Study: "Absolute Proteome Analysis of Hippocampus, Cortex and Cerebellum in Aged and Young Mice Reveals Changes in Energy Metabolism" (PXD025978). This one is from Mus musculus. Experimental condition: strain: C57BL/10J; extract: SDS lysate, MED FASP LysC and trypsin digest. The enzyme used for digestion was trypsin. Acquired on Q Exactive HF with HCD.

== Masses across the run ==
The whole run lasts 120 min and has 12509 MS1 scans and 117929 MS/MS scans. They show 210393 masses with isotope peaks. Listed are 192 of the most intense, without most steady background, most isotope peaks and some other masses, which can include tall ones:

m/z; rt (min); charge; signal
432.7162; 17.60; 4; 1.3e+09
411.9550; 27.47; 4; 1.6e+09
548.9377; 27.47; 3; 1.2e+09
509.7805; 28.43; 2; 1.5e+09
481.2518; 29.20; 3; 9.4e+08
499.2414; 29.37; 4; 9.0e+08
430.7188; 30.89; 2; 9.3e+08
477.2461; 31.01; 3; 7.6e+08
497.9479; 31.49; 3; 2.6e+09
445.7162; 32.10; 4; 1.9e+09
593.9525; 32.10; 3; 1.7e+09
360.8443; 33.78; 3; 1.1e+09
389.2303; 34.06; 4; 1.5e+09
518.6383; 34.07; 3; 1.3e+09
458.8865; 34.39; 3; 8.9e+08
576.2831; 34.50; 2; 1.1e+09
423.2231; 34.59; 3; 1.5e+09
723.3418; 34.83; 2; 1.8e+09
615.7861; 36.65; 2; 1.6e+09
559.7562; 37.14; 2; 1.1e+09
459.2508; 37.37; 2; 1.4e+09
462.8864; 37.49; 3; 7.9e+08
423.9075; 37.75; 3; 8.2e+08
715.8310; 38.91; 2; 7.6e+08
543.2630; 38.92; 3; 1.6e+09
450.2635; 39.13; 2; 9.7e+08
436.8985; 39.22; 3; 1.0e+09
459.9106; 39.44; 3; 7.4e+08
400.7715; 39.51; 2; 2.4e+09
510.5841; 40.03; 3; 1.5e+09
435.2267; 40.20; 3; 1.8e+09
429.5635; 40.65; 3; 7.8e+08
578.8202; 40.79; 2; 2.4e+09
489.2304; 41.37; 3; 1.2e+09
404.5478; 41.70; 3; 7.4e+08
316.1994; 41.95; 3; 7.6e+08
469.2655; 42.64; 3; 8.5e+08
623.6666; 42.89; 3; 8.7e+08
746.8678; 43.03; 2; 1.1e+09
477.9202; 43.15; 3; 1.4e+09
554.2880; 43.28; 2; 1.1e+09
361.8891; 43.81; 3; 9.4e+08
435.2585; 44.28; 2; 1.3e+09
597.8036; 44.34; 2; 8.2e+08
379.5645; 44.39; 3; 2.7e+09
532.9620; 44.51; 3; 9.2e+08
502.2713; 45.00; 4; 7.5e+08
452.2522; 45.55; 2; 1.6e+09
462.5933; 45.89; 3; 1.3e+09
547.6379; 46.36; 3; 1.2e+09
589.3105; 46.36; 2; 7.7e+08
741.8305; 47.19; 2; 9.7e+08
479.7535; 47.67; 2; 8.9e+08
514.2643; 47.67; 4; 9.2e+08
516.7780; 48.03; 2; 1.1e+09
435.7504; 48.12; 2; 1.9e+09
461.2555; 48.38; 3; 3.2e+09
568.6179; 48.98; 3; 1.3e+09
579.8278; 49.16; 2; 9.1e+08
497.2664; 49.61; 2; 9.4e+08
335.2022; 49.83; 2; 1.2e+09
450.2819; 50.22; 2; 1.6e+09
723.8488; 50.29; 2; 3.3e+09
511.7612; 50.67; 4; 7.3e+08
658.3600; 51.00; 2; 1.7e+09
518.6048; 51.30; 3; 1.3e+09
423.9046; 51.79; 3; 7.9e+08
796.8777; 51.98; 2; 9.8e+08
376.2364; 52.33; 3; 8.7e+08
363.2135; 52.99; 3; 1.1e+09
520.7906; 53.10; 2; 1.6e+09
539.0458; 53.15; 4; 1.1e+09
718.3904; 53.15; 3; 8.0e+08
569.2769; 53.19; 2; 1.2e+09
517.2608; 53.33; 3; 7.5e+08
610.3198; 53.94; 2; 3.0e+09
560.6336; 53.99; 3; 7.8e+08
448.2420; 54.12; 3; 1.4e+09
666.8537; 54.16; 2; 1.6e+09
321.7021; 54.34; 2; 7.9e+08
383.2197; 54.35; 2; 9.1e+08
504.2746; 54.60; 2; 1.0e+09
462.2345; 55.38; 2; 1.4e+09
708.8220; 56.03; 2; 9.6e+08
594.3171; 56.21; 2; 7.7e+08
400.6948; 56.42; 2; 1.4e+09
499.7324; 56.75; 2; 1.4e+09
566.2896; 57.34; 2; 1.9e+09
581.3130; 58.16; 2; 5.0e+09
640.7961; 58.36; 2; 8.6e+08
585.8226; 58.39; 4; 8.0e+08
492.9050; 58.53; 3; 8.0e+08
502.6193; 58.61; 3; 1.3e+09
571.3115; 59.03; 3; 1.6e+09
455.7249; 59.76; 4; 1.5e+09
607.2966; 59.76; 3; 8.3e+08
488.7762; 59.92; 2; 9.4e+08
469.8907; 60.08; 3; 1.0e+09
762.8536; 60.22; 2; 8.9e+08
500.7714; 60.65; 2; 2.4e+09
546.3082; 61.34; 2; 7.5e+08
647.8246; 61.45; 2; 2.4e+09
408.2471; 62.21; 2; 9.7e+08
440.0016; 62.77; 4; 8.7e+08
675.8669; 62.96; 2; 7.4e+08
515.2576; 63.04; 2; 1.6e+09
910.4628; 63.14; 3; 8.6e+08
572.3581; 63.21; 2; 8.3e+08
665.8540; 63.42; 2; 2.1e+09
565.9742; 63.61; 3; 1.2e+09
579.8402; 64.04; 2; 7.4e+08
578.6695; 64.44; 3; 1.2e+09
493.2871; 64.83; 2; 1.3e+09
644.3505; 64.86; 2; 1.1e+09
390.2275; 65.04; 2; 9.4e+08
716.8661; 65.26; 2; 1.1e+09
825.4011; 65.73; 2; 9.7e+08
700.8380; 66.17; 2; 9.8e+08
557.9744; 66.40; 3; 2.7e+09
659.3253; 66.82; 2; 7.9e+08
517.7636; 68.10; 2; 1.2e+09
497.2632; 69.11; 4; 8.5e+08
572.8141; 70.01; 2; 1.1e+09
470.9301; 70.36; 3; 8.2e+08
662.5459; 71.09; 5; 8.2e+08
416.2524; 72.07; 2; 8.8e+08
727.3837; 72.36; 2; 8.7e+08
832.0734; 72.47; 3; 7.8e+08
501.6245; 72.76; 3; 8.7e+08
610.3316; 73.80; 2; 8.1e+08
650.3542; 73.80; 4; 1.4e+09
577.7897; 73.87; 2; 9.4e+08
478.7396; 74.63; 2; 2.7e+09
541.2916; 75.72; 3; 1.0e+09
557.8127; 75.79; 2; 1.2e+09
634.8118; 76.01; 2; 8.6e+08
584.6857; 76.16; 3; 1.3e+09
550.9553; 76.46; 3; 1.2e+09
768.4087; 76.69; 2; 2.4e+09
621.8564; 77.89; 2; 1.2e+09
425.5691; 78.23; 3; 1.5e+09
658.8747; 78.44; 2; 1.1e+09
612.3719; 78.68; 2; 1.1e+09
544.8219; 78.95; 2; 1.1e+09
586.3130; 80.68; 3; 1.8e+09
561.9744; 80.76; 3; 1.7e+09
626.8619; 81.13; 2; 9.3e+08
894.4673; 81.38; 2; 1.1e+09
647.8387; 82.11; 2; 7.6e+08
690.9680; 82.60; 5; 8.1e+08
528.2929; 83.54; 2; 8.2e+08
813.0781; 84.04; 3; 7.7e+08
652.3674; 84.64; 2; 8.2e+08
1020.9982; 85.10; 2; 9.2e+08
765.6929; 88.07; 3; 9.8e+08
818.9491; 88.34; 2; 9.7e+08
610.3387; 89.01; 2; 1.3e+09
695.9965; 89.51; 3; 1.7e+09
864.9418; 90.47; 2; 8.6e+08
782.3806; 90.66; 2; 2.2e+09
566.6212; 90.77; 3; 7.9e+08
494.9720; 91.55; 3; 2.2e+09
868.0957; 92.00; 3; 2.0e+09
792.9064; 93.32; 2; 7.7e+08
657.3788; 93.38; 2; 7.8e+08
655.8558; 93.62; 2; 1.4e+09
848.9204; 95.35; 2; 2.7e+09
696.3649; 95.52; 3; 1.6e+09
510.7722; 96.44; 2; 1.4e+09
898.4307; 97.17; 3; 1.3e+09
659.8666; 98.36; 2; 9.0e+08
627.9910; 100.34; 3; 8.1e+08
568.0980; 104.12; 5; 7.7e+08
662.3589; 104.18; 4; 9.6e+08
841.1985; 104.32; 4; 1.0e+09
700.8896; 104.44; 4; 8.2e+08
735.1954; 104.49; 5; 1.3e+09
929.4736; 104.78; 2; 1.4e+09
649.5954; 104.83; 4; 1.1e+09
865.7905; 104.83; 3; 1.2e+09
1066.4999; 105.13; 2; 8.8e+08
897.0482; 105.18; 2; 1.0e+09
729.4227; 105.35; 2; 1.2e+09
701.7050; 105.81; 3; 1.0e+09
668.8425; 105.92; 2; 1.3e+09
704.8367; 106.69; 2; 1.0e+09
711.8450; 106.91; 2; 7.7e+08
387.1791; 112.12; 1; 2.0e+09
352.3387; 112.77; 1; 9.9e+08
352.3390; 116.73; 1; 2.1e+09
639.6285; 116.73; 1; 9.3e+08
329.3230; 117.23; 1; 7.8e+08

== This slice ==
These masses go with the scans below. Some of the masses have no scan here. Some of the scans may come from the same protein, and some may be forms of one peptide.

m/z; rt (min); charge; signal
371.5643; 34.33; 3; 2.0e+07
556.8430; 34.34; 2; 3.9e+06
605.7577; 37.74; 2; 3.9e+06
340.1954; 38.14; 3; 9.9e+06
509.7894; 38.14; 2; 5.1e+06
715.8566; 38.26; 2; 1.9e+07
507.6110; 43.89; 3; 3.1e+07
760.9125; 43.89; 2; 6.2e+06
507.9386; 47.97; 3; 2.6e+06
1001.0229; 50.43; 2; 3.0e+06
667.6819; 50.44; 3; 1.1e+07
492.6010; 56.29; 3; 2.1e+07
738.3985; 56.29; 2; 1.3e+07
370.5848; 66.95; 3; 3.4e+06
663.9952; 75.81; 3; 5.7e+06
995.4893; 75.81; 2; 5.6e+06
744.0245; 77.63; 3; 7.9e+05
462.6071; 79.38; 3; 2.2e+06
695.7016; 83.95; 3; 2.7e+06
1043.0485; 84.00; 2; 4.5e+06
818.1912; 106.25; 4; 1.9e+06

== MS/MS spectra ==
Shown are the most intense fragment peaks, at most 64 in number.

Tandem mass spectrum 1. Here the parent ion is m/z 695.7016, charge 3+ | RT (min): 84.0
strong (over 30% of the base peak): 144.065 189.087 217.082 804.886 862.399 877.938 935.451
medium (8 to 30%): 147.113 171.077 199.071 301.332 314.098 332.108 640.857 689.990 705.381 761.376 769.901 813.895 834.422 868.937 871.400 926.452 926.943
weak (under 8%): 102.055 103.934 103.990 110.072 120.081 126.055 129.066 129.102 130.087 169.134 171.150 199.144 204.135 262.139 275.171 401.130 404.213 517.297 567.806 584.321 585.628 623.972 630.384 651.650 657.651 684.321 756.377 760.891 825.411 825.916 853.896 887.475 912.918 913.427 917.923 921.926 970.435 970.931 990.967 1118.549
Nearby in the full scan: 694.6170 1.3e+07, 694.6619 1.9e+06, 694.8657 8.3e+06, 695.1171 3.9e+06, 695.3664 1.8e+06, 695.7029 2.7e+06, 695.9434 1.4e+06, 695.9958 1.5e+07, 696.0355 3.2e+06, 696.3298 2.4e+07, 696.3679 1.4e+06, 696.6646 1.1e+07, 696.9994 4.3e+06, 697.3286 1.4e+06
Assignments:
y1 147.113
y2 204.135
y3 275.171
y4 404.213
y5 517.297
y6 630.384
y8 887.475
y10 1118.549
b2 199.144
y1-H2O 129.102
y1-NH3 130.087
a2 171.150
immonium E 102.055
Ranking:
1. VVSPTISSPVCQEQLIEAGK	90%

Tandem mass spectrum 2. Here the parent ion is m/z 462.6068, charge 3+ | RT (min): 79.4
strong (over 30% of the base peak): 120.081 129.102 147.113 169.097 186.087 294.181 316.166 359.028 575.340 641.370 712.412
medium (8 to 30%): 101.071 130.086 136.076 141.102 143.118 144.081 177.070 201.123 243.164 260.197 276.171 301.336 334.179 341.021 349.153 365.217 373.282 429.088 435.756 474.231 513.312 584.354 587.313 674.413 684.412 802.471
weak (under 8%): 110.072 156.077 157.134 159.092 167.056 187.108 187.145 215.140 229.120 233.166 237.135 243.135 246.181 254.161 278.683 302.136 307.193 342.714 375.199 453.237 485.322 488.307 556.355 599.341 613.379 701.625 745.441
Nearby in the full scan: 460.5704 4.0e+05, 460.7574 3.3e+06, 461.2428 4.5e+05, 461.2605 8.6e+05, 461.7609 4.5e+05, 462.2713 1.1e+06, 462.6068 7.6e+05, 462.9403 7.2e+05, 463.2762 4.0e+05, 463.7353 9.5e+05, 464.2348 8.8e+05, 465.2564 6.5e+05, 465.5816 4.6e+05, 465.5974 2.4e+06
Assignments:
y1 147.113
y2 260.197
y3 373.282
y3²⁺ 187.145
y4 488.307
y5 575.340
y6 674.413
y7 745.441
y8 802.471
b5 513.312
b6 584.354
b7 641.370
b8 712.412
y1-H2O 129.102
y1-NH3 130.086
a5 485.322
a6 556.355
a7 613.379
a8 684.412
internal VSD 302.136
Ranking:
1. AARTLAGAVSDLLK	99%

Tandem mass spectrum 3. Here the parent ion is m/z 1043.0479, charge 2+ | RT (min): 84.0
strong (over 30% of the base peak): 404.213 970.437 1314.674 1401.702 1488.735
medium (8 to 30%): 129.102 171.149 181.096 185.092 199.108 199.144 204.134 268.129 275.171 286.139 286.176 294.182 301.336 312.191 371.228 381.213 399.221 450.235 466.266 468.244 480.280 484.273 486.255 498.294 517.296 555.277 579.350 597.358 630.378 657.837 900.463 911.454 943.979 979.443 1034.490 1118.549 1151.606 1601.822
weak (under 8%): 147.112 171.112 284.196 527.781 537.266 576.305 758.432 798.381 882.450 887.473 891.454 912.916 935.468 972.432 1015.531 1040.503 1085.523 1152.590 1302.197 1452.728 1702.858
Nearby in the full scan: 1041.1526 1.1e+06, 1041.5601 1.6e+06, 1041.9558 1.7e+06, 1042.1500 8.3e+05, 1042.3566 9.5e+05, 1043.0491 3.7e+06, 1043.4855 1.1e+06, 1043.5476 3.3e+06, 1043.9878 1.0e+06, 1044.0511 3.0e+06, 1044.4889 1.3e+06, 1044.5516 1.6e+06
Same neutral mass as scan 1, at another charge and at about the same time. Recurring here: that scan's y1, y2, y3, y4, y5, y6, y8 and y10.
Assignments:
y1 147.112
y2 204.134
y3 275.171
y4 404.213
y5 517.296
y6 630.378
y7 758.432
y8 887.473
y9 1015.531
y10 1118.549
y12 1314.674
y12²⁺ 657.837
y13 1401.702
y14 1488.735
y15 1601.822
y16 1702.858
y17²⁺ 900.463
y18²⁺ 943.979
b2 199.144
b3 286.176
b5 484.273
b6 597.358
y1-H2O 129.102
y17-H2O²⁺ 891.454
y18-NH3²⁺ 935.468
b5-H2O 466.266
b6-H2O 579.350
a2 171.149
internal PT-CO 171.112
internal PT-H2O 181.096
internal SP 185.092
internal PT 199.108
internal SPT-H2O 268.129
internal SPT 286.139
internal PTI-H2O 294.182
internal PTI 312.191
internal SPTI 399.221
internal PTISS 486.255
Ranking:
1. VVSPTISSPVCQEQLIEAGK	99%

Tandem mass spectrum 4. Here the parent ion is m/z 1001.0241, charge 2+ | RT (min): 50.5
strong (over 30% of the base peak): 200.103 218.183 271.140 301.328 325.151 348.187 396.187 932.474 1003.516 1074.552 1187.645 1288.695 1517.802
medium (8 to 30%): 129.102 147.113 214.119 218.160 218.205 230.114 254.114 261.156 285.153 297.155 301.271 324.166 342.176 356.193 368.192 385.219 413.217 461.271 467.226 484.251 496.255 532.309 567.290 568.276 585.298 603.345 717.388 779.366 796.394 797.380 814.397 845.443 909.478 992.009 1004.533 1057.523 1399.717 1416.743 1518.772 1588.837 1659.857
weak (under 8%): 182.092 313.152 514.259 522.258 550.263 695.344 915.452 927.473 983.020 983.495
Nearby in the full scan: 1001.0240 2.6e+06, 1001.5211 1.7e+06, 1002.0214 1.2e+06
Assignments:
y1 147.113
y2 261.156
y3 348.187
y4 461.271
y5 532.309
y6 603.345
y7 717.388
y8 845.443
y9 932.474
y10 1003.516
y11 1074.552
y12 1187.645
y13 1288.695
y14 1416.743
y15 1517.802
y16 1588.837
y17 1659.857
b2 200.103
b3 271.140
b4 342.176
b5 413.217
b6 484.251
b7 585.298
b9 814.397
y1-H2O 129.102
y9-NH3 915.452
y11-NH3 1057.523
y14-NH3 1399.717
b2-H2O 182.092
b3-NH3 254.114
b4-H2O 324.166
b4-NH3 325.151
b5-NH3 396.187
b6-NH3 467.226
b7-H2O 567.290
b7-NH3 568.276
b8-H2O 695.344
b9-H2O 796.394
b9-NH3 797.380
b10-H2O 909.478
a5 385.219
parent-H2O²⁺ 992.009
internal AAA 214.119
internal TQ 230.114
internal AAAA 285.153
Ranking:
1. QAAAAATQTIAASQNAAISNK	99%

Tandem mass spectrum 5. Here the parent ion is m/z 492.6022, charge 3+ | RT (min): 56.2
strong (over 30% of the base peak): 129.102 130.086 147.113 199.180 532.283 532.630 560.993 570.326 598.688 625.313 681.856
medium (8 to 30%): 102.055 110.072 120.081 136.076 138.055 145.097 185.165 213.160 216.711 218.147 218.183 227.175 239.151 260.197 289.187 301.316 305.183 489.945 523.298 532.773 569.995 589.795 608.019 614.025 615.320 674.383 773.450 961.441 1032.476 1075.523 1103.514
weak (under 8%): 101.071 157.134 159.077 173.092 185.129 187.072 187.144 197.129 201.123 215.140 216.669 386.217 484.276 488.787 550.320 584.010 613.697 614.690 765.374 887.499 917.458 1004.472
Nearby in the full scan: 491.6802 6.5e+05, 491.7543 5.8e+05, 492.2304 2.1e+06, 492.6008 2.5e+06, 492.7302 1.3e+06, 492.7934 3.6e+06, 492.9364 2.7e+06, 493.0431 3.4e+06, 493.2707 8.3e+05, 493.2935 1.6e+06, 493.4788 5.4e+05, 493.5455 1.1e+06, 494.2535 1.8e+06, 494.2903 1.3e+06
Assignments:
y1 147.113
y2 218.147
y3 289.187
y3²⁺ 145.097
y10²⁺ 532.283
y11²⁺ 589.795
y12²⁺ 625.313
y13²⁺ 681.856
b2 227.175
y1-H2O 129.102
y1-NH3 130.086
y2-NH3 201.123
a2 199.180
immonium E 102.055
Ranking:
1. LLADSTARMVEAAK	99%

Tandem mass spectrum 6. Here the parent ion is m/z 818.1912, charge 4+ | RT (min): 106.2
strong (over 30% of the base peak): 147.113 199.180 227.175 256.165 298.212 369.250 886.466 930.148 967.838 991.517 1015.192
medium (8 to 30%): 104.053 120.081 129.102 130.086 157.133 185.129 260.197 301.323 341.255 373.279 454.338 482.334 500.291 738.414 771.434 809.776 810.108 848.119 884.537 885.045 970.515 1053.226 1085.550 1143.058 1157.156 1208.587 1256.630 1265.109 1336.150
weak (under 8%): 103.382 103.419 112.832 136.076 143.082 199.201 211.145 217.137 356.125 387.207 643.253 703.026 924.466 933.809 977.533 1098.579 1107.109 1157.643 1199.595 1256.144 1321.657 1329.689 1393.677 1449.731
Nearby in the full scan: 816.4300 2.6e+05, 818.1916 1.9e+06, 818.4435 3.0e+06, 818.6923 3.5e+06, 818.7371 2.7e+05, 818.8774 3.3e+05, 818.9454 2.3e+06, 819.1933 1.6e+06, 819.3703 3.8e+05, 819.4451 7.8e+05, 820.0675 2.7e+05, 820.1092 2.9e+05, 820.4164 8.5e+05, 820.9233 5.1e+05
Compared with scan 2, the neutral mass is about 1883.94 Da heavier. Recurring here: scan 2's y1, y2 and y3.
Assignments:
y1 147.113
y2 260.197
y3 373.279
y17²⁺ 884.537
y22²⁺ 1107.109
y22³⁺ 738.414
y23³⁺ 771.434
y24³⁺ 809.776
y25³⁺ 848.119
y26³⁺ 886.466
y27³⁺ 930.148
y28³⁺ 967.838
y29³⁺ 991.517
y30³⁺ 1015.192
b2 227.175
b3 298.212
b4 369.250
b5 482.334
y1-H2O 129.102
y1-NH3 130.086
a2 199.180
a4 341.255
a5 454.338
internal AA 143.082
internal LA-CO 157.133
internal LA 185.129
internal LAA 256.165
internal AALM 387.207
immonium M 104.053
y24³⁺ 13C 810.108
y17²⁺ 13C 885.045
Ranking:
1. LLAALMDDDVGSGEDLLRAARTLAGAVSDLLK	90%

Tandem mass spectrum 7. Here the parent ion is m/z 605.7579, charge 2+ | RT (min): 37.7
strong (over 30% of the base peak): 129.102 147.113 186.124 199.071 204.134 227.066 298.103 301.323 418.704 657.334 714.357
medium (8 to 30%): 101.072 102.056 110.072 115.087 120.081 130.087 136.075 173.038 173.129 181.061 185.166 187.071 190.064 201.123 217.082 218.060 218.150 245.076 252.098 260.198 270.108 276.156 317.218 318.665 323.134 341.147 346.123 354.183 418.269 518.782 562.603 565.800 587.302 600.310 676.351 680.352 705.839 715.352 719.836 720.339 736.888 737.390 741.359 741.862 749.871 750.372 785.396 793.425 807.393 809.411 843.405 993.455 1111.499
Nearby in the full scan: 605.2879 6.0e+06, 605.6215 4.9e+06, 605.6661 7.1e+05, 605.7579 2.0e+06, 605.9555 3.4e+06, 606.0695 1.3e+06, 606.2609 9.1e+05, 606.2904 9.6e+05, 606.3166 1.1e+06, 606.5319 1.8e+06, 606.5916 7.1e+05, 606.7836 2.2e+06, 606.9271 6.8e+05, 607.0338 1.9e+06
Assignments:
y1 147.113
y2 218.150
y6 676.351
y7 807.393
y9 993.455
b2 218.060
y1-H2O 129.102
y1-NH3 130.087
y2-NH3 201.123
a2 190.064
immonium E 102.056
Ranking:
1. NCGEMSEIEAK	99%

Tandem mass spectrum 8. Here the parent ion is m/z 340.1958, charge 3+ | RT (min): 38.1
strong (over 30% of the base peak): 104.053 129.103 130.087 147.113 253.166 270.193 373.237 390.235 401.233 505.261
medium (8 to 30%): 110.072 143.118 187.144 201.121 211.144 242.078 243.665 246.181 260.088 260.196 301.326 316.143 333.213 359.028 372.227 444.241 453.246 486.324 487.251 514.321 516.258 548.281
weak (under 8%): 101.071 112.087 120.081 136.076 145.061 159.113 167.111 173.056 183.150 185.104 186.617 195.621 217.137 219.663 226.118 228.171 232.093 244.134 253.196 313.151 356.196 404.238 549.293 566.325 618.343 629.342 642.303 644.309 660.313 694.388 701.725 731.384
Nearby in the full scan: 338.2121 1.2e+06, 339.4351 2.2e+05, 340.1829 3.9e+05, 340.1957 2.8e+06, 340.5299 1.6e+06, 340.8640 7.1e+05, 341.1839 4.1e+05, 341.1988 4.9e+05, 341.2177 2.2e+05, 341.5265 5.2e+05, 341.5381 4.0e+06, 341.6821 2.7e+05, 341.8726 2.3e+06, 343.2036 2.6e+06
Assignments:
y1 147.113
y2 246.181
y3 333.213
y3²⁺ 167.111
y4 390.235
y4²⁺ 195.621
y5 505.261
y6 618.343
y8²⁺ 453.246
b2 270.193
b3 401.233
b3²⁺ 201.121
b4 514.321
b5 629.342
y1-H2O 129.103
y1-NH3 130.087
y2-H2O 228.171
y4-H2O 372.227
y4-H2O²⁺ 186.617
y5-H2O 487.251
y8-H2O²⁺ 444.241
b2-NH3 253.166
a3 373.237
a4 486.324
internal GS 145.061
internal DG 173.056
internal DGS-H2O 242.078
internal DGS 260.088
internal RMLD 516.258
immonium M 104.053
immonium R-NH3 112.087
Ranking:
1. IRMLDGSVK	99%

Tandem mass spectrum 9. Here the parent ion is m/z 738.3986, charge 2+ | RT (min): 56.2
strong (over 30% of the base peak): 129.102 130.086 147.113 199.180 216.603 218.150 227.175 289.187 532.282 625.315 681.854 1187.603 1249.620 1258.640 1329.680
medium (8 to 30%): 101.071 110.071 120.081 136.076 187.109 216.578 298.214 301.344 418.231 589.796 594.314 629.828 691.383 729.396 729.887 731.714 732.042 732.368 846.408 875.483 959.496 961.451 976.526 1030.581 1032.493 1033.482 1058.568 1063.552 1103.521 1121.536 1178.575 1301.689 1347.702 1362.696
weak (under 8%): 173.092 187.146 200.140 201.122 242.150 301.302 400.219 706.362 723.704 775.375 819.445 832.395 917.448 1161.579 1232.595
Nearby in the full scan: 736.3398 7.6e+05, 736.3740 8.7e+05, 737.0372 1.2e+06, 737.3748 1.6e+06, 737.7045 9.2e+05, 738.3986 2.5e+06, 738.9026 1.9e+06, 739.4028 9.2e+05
Same neutral mass as scan 5, in a different charge state and at about the same time. Recurring here: that scan's b2, y1, y2, y3, y10²⁺, y11²⁺, y12²⁺ and y13²⁺.
Assignments:
y1 147.113
y2 218.150
y3 289.187
y4 418.231
y8 875.483
y9 976.526
y10 1063.552
y10²⁺ 532.282
y11 1178.575
y11²⁺ 589.796
y12 1249.620
y12²⁺ 625.315
y13 1362.696
y13²⁺ 681.854
b2 227.175
b3 298.214
b9 959.496
b10 1058.568
b11 1187.603
b11²⁺ 594.314
b12 1258.640
b12²⁺ 629.828
b13 1329.680
y1-H2O 129.102
y1-NH3 130.086
y2-H2O 200.140
y2-NH3 201.122
y4-H2O 400.219
y12-NH3 1232.595
a2 199.180
a13 1301.689
parent-H2O²⁺ 729.396
parent-NH3²⁺ 729.887
internal TA 173.092
Ranking:
1. LLADSTARMVEAAK	99%

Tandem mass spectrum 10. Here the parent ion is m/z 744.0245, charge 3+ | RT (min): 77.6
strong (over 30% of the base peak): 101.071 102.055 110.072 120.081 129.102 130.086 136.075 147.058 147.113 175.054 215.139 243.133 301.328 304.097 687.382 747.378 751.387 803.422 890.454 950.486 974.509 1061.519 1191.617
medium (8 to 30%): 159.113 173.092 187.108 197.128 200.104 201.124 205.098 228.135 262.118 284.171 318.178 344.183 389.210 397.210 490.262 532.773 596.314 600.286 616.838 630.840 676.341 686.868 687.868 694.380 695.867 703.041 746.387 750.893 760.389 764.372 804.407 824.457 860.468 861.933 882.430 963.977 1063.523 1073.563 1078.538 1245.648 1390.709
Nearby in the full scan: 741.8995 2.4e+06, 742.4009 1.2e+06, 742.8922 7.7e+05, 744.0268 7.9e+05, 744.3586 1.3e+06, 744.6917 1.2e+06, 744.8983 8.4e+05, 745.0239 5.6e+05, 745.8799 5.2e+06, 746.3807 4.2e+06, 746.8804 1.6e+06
Assignments:
y1 147.113
y2 284.171
y6 746.387
y7 803.422
y8 950.486
y9 1078.538
y10 1191.617
y10²⁺ 596.314
y12 1390.709
y12²⁺ 695.867
y15²⁺ 861.933
y16²⁺ 890.454
y17²⁺ 963.977
b2 175.054
b3 304.097
y1-H2O 129.102
y1-NH3 130.086
y9-NH3 1061.519
y12-H2O²⁺ 686.868
y13-H2O²⁺ 750.893
y13-NH3²⁺ 751.387
a2 147.058
internal QA 200.104
internal FG 205.098
internal FGG 262.118
internal PHVEH 600.286
immonium Q 101.071
immonium E 102.055
immonium H 110.072
immonium F 120.081
Ranking:
1. ACEFGGFQAQIQFGPHVEHK	99%

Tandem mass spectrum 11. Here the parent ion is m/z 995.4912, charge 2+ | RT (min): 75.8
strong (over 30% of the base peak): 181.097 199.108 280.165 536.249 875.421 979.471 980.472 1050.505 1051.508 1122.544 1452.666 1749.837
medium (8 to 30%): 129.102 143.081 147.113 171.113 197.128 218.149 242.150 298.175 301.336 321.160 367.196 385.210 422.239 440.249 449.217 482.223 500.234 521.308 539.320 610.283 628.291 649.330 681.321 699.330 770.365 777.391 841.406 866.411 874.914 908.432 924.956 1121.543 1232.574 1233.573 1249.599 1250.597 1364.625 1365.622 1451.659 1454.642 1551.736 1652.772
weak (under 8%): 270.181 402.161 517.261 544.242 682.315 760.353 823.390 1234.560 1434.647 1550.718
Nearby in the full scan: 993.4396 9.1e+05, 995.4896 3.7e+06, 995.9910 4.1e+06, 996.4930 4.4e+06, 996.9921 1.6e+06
Assignments:
y1 147.113
y2 218.149
y3 321.160
y4 449.217
y5 536.249
y6 649.330
y7 777.391
y8 908.432
y9 979.471
y10 1050.505
y11 1121.543
y12 1249.599
y13 1364.625
y14 1451.659
y15 1550.718
y17²⁺ 874.914
b2 143.081
b3 242.150
b5 440.249
b6 539.320
y1-H2O 129.102
y12-NH3 1232.574
y17-NH3²⁺ 866.411
b5-H2O 422.239
b6-H2O 521.308
internal VPT-H2O 280.165
internal VPT 298.175
internal PTVS 385.210
internal SDQA 402.161
internal PTVSD 500.234
internal PTVSDQ 628.291
y9 13C 980.472
y11 13C 1122.544
y12-NH3 13C 1233.573
Ranking:
1. AAVPTVSDQAAAMQLSQCAK	99%

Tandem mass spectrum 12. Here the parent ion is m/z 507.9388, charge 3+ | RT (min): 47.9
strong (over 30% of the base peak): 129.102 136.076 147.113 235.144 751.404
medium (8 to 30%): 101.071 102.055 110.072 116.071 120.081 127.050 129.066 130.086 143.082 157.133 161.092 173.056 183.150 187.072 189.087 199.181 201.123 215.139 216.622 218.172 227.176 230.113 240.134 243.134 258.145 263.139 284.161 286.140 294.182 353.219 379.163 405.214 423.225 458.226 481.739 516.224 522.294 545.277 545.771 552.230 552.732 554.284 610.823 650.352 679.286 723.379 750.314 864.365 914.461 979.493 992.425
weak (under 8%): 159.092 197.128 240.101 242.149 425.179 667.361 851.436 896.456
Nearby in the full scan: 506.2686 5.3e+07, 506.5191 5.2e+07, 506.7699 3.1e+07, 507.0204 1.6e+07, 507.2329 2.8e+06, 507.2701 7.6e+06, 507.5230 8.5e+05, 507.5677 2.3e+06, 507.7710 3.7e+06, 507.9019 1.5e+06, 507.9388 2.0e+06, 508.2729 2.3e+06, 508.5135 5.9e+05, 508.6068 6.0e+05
Assignments:
y1 147.113
y6 723.379
y7 851.436
y8 979.493
y9²⁺ 554.284
y10²⁺ 610.823
y11²⁺ 667.361
b2 189.087
y1-H2O 129.102
y1-NH3 130.086
y8-NH3²⁺ 481.739
y9-H2O²⁺ 545.277
y9-NH3²⁺ 545.771
b3-H2O 284.161
a2 161.092
immonium Q 101.071
immonium F 120.081
Ranking:
1. STILQQQFN[Deamidated]RTGK	90%

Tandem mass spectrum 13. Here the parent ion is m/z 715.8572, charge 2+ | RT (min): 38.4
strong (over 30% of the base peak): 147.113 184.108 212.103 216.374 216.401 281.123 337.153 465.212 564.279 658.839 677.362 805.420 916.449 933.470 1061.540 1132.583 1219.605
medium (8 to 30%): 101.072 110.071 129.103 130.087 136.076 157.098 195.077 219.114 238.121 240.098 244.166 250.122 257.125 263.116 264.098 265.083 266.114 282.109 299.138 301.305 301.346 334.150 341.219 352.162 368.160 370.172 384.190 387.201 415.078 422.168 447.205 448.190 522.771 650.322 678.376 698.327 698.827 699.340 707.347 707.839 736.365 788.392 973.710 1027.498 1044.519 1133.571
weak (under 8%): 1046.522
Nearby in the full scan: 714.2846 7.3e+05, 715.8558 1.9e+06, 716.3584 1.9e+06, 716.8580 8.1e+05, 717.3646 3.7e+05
Assignments:
y1 147.113
y2 250.122
y3 337.153
y4 465.212
y5 564.279
y6 677.362
y7 805.420
y8 933.470
y9 1061.540
y10 1132.583
y11 1219.605
y12²⁺ 658.839
b2 212.103
b3 299.138
b4 370.172
y1-H2O 129.103
y1-NH3 130.087
y4-H2O 447.205
y4-NH3 448.190
y7-NH3 788.392
y8-NH3 916.449
y9-NH3 1044.519
y12-NH3²⁺ 650.322
b2-NH3 195.077
b3-H2O 281.123
b3-NH3 282.109
b4-H2O 352.162
a2 184.108
parent-NH3²⁺ 707.347
internal QQ 257.125
internal QLV 341.219
internal PSAQ 384.190
immonium Q 101.072
Ranking:
1. NPSAQQQLVQSCK	99%

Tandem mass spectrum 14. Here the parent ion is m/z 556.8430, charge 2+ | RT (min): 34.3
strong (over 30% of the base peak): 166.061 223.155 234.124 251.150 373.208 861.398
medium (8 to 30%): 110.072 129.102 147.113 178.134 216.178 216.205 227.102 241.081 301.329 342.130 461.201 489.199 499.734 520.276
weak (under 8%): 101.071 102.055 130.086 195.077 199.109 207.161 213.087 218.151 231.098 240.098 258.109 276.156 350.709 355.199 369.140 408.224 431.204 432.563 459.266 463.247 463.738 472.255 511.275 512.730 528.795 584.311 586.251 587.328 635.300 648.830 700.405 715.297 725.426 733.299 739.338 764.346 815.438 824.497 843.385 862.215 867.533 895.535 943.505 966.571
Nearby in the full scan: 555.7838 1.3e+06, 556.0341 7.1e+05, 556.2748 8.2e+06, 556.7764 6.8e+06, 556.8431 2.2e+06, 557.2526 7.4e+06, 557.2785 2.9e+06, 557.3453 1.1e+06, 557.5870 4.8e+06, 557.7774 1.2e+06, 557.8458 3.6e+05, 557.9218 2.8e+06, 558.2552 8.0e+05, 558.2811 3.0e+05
Assignments:
y1 147.113
y2 218.151
b6 725.426
b7 824.497
b8 895.535
b9 966.571
y1-H2O 129.102
y1-NH3 130.086
immonium E 102.055
Ranking:
1. IVNRLEVAAK	90%
Likely also present: LHPEDFPEK (2+, m/z 556.27): b2 251.150, y2 276.156, y3 373.208, y4 520.276, y5 635.300, b6 739.338, y6 764.346, y7 861.398

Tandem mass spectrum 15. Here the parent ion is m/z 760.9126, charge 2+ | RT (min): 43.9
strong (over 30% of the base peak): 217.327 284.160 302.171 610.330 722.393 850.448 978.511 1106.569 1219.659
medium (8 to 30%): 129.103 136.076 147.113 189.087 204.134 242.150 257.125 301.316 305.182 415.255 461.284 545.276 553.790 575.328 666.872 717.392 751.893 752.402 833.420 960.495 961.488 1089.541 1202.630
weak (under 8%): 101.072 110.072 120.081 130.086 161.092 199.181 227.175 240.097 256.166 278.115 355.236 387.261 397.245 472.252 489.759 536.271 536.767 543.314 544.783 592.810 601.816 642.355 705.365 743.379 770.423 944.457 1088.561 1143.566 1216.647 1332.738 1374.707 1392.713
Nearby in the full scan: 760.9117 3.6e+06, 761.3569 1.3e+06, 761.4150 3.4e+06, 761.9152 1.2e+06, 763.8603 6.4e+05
Relative to scan 12, the neutral mass is about 0.98 Da lighter. The peaks in common include scan 12's b2 and y1. Shifted by that mass, divided by the ion's charge: scan 12's y6 to 722.393, y7 to 850.448, y8 to 978.511, y9²⁺ to 553.790, y10²⁺ to 610.330.
Assignments:
y1 147.113
y2 204.134
y3 305.182
y4 461.284
y5 575.328
y6 722.393
y7 850.448
y8 978.511
y8²⁺ 489.759
y9 1106.569
y9²⁺ 553.790
y10 1219.659
y10²⁺ 610.330
y11 1332.738
y11²⁺ 666.872
y12²⁺ 717.392
b2 189.087
b3 302.171
b4 415.255
b5 543.314
b10 1216.647
b12 1374.707
y1-H2O 129.103
y1-NH3 130.086
y6-NH3 705.365
y7-NH3 833.420
y8-H2O 960.495
y8-NH3 961.488
y9-H2O 1088.561
y9-NH3 1089.541
y9-H2O²⁺ 544.783
y9-NH3²⁺ 545.276
y10-NH3 1202.630
y10-NH3²⁺ 601.816
b3-H2O 284.160
b4-H2O 397.245
a2 161.092
a4 387.261
parent-NH3²⁺ 752.402
internal IL-CO 199.181
internal IL 227.175
internal LQ 242.150
internal QQ 257.125
internal ILQ 355.236
immonium Q 101.072
immonium F 120.081
Ranking:
1. STILQQQFNRTGK	99%

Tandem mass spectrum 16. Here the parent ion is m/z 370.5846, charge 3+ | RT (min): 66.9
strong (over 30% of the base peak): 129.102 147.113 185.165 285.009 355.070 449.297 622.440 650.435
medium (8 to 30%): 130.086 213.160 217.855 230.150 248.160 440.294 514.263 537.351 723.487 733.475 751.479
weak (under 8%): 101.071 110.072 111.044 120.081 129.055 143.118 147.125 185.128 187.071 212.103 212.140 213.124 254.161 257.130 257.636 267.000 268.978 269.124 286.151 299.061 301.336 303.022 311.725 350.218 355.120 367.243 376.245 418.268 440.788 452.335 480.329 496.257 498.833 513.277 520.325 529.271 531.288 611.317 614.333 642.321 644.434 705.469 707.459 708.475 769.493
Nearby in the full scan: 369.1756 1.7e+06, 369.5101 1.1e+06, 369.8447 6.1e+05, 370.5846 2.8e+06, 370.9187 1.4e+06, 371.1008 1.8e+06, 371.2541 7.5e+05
Assignments:
y1 147.113
y2 248.160
y4 418.268
y6 644.434
y8²⁺ 449.297
y9²⁺ 498.833
b2 213.160
y1-H2O 129.102
y1-NH3 130.086
y2-H2O 230.150
y8-H2O²⁺ 440.294
y8-NH3²⁺ 440.788
a2 185.165
internal PR 254.161
internal PRL 367.243
internal PRLL 480.329
internal PRLLG 537.351
internal PRLLGI 650.435
Ranking:
1. LVPRLLGITK	99%

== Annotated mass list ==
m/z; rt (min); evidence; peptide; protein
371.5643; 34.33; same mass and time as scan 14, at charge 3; IVNRLEVAAK; Tln2
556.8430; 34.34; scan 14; IVNRLEVAAK; Tln2
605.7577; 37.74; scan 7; NCGEMSEIEAK; Tln2
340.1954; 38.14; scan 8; IRMLDGSVK; Tln2
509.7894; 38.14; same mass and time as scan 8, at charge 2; IRMLDGSVK; Tln2
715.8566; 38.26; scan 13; NPSAQQQLVQSCK; Tln2
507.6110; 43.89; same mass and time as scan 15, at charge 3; STILQQQFNRTGK; Tln2
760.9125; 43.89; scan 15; STILQQQFNRTGK; Tln2
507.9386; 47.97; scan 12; STILQQQFN[Deamidated]RTGK; Tln2
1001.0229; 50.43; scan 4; QAAAAATQTIAASQNAAISNK; Tln2
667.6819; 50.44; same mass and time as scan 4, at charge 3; QAAAAATQTIAASQNAAISNK; Tln2
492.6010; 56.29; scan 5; LLADSTARMVEAAK; Tln2
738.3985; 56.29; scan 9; LLADSTARMVEAAK; Tln2
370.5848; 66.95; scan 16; LVPRLLGITK; Tln2 (or a close relative)
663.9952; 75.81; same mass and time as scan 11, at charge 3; AAVPTVSDQAAAMQLSQCAK; Tln2
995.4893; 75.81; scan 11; AAVPTVSDQAAAMQLSQCAK; Tln2
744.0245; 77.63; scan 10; ACEFGGFQAQIQFGPHVEHK; Tln2
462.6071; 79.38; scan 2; AARTLAGAVSDLLK; Tln2
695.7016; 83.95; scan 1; VVSPTISSPVCQEQLIEAGK; Tln2
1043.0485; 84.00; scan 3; VVSPTISSPVCQEQLIEAGK; Tln2
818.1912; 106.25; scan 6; LLAALMDDDVGSGEDLLRAARTLAGAVSDLLK; Tln2

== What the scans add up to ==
- Scans 1, 2, 3, 4, 5, 6, 7, 8, 9, 10, 11, 12, 13, 14, 15 and 16: 13 peptides of Talin-2 (Tln2, Q71LX4). These scans cover residues 92-100, 237-256, 288-298, 328-337, 433-445, 597-628, 726-745, 866-879, 917-960 and 1009-1028 of its 2375 residues. 1 of the peptides could also come from a close relative.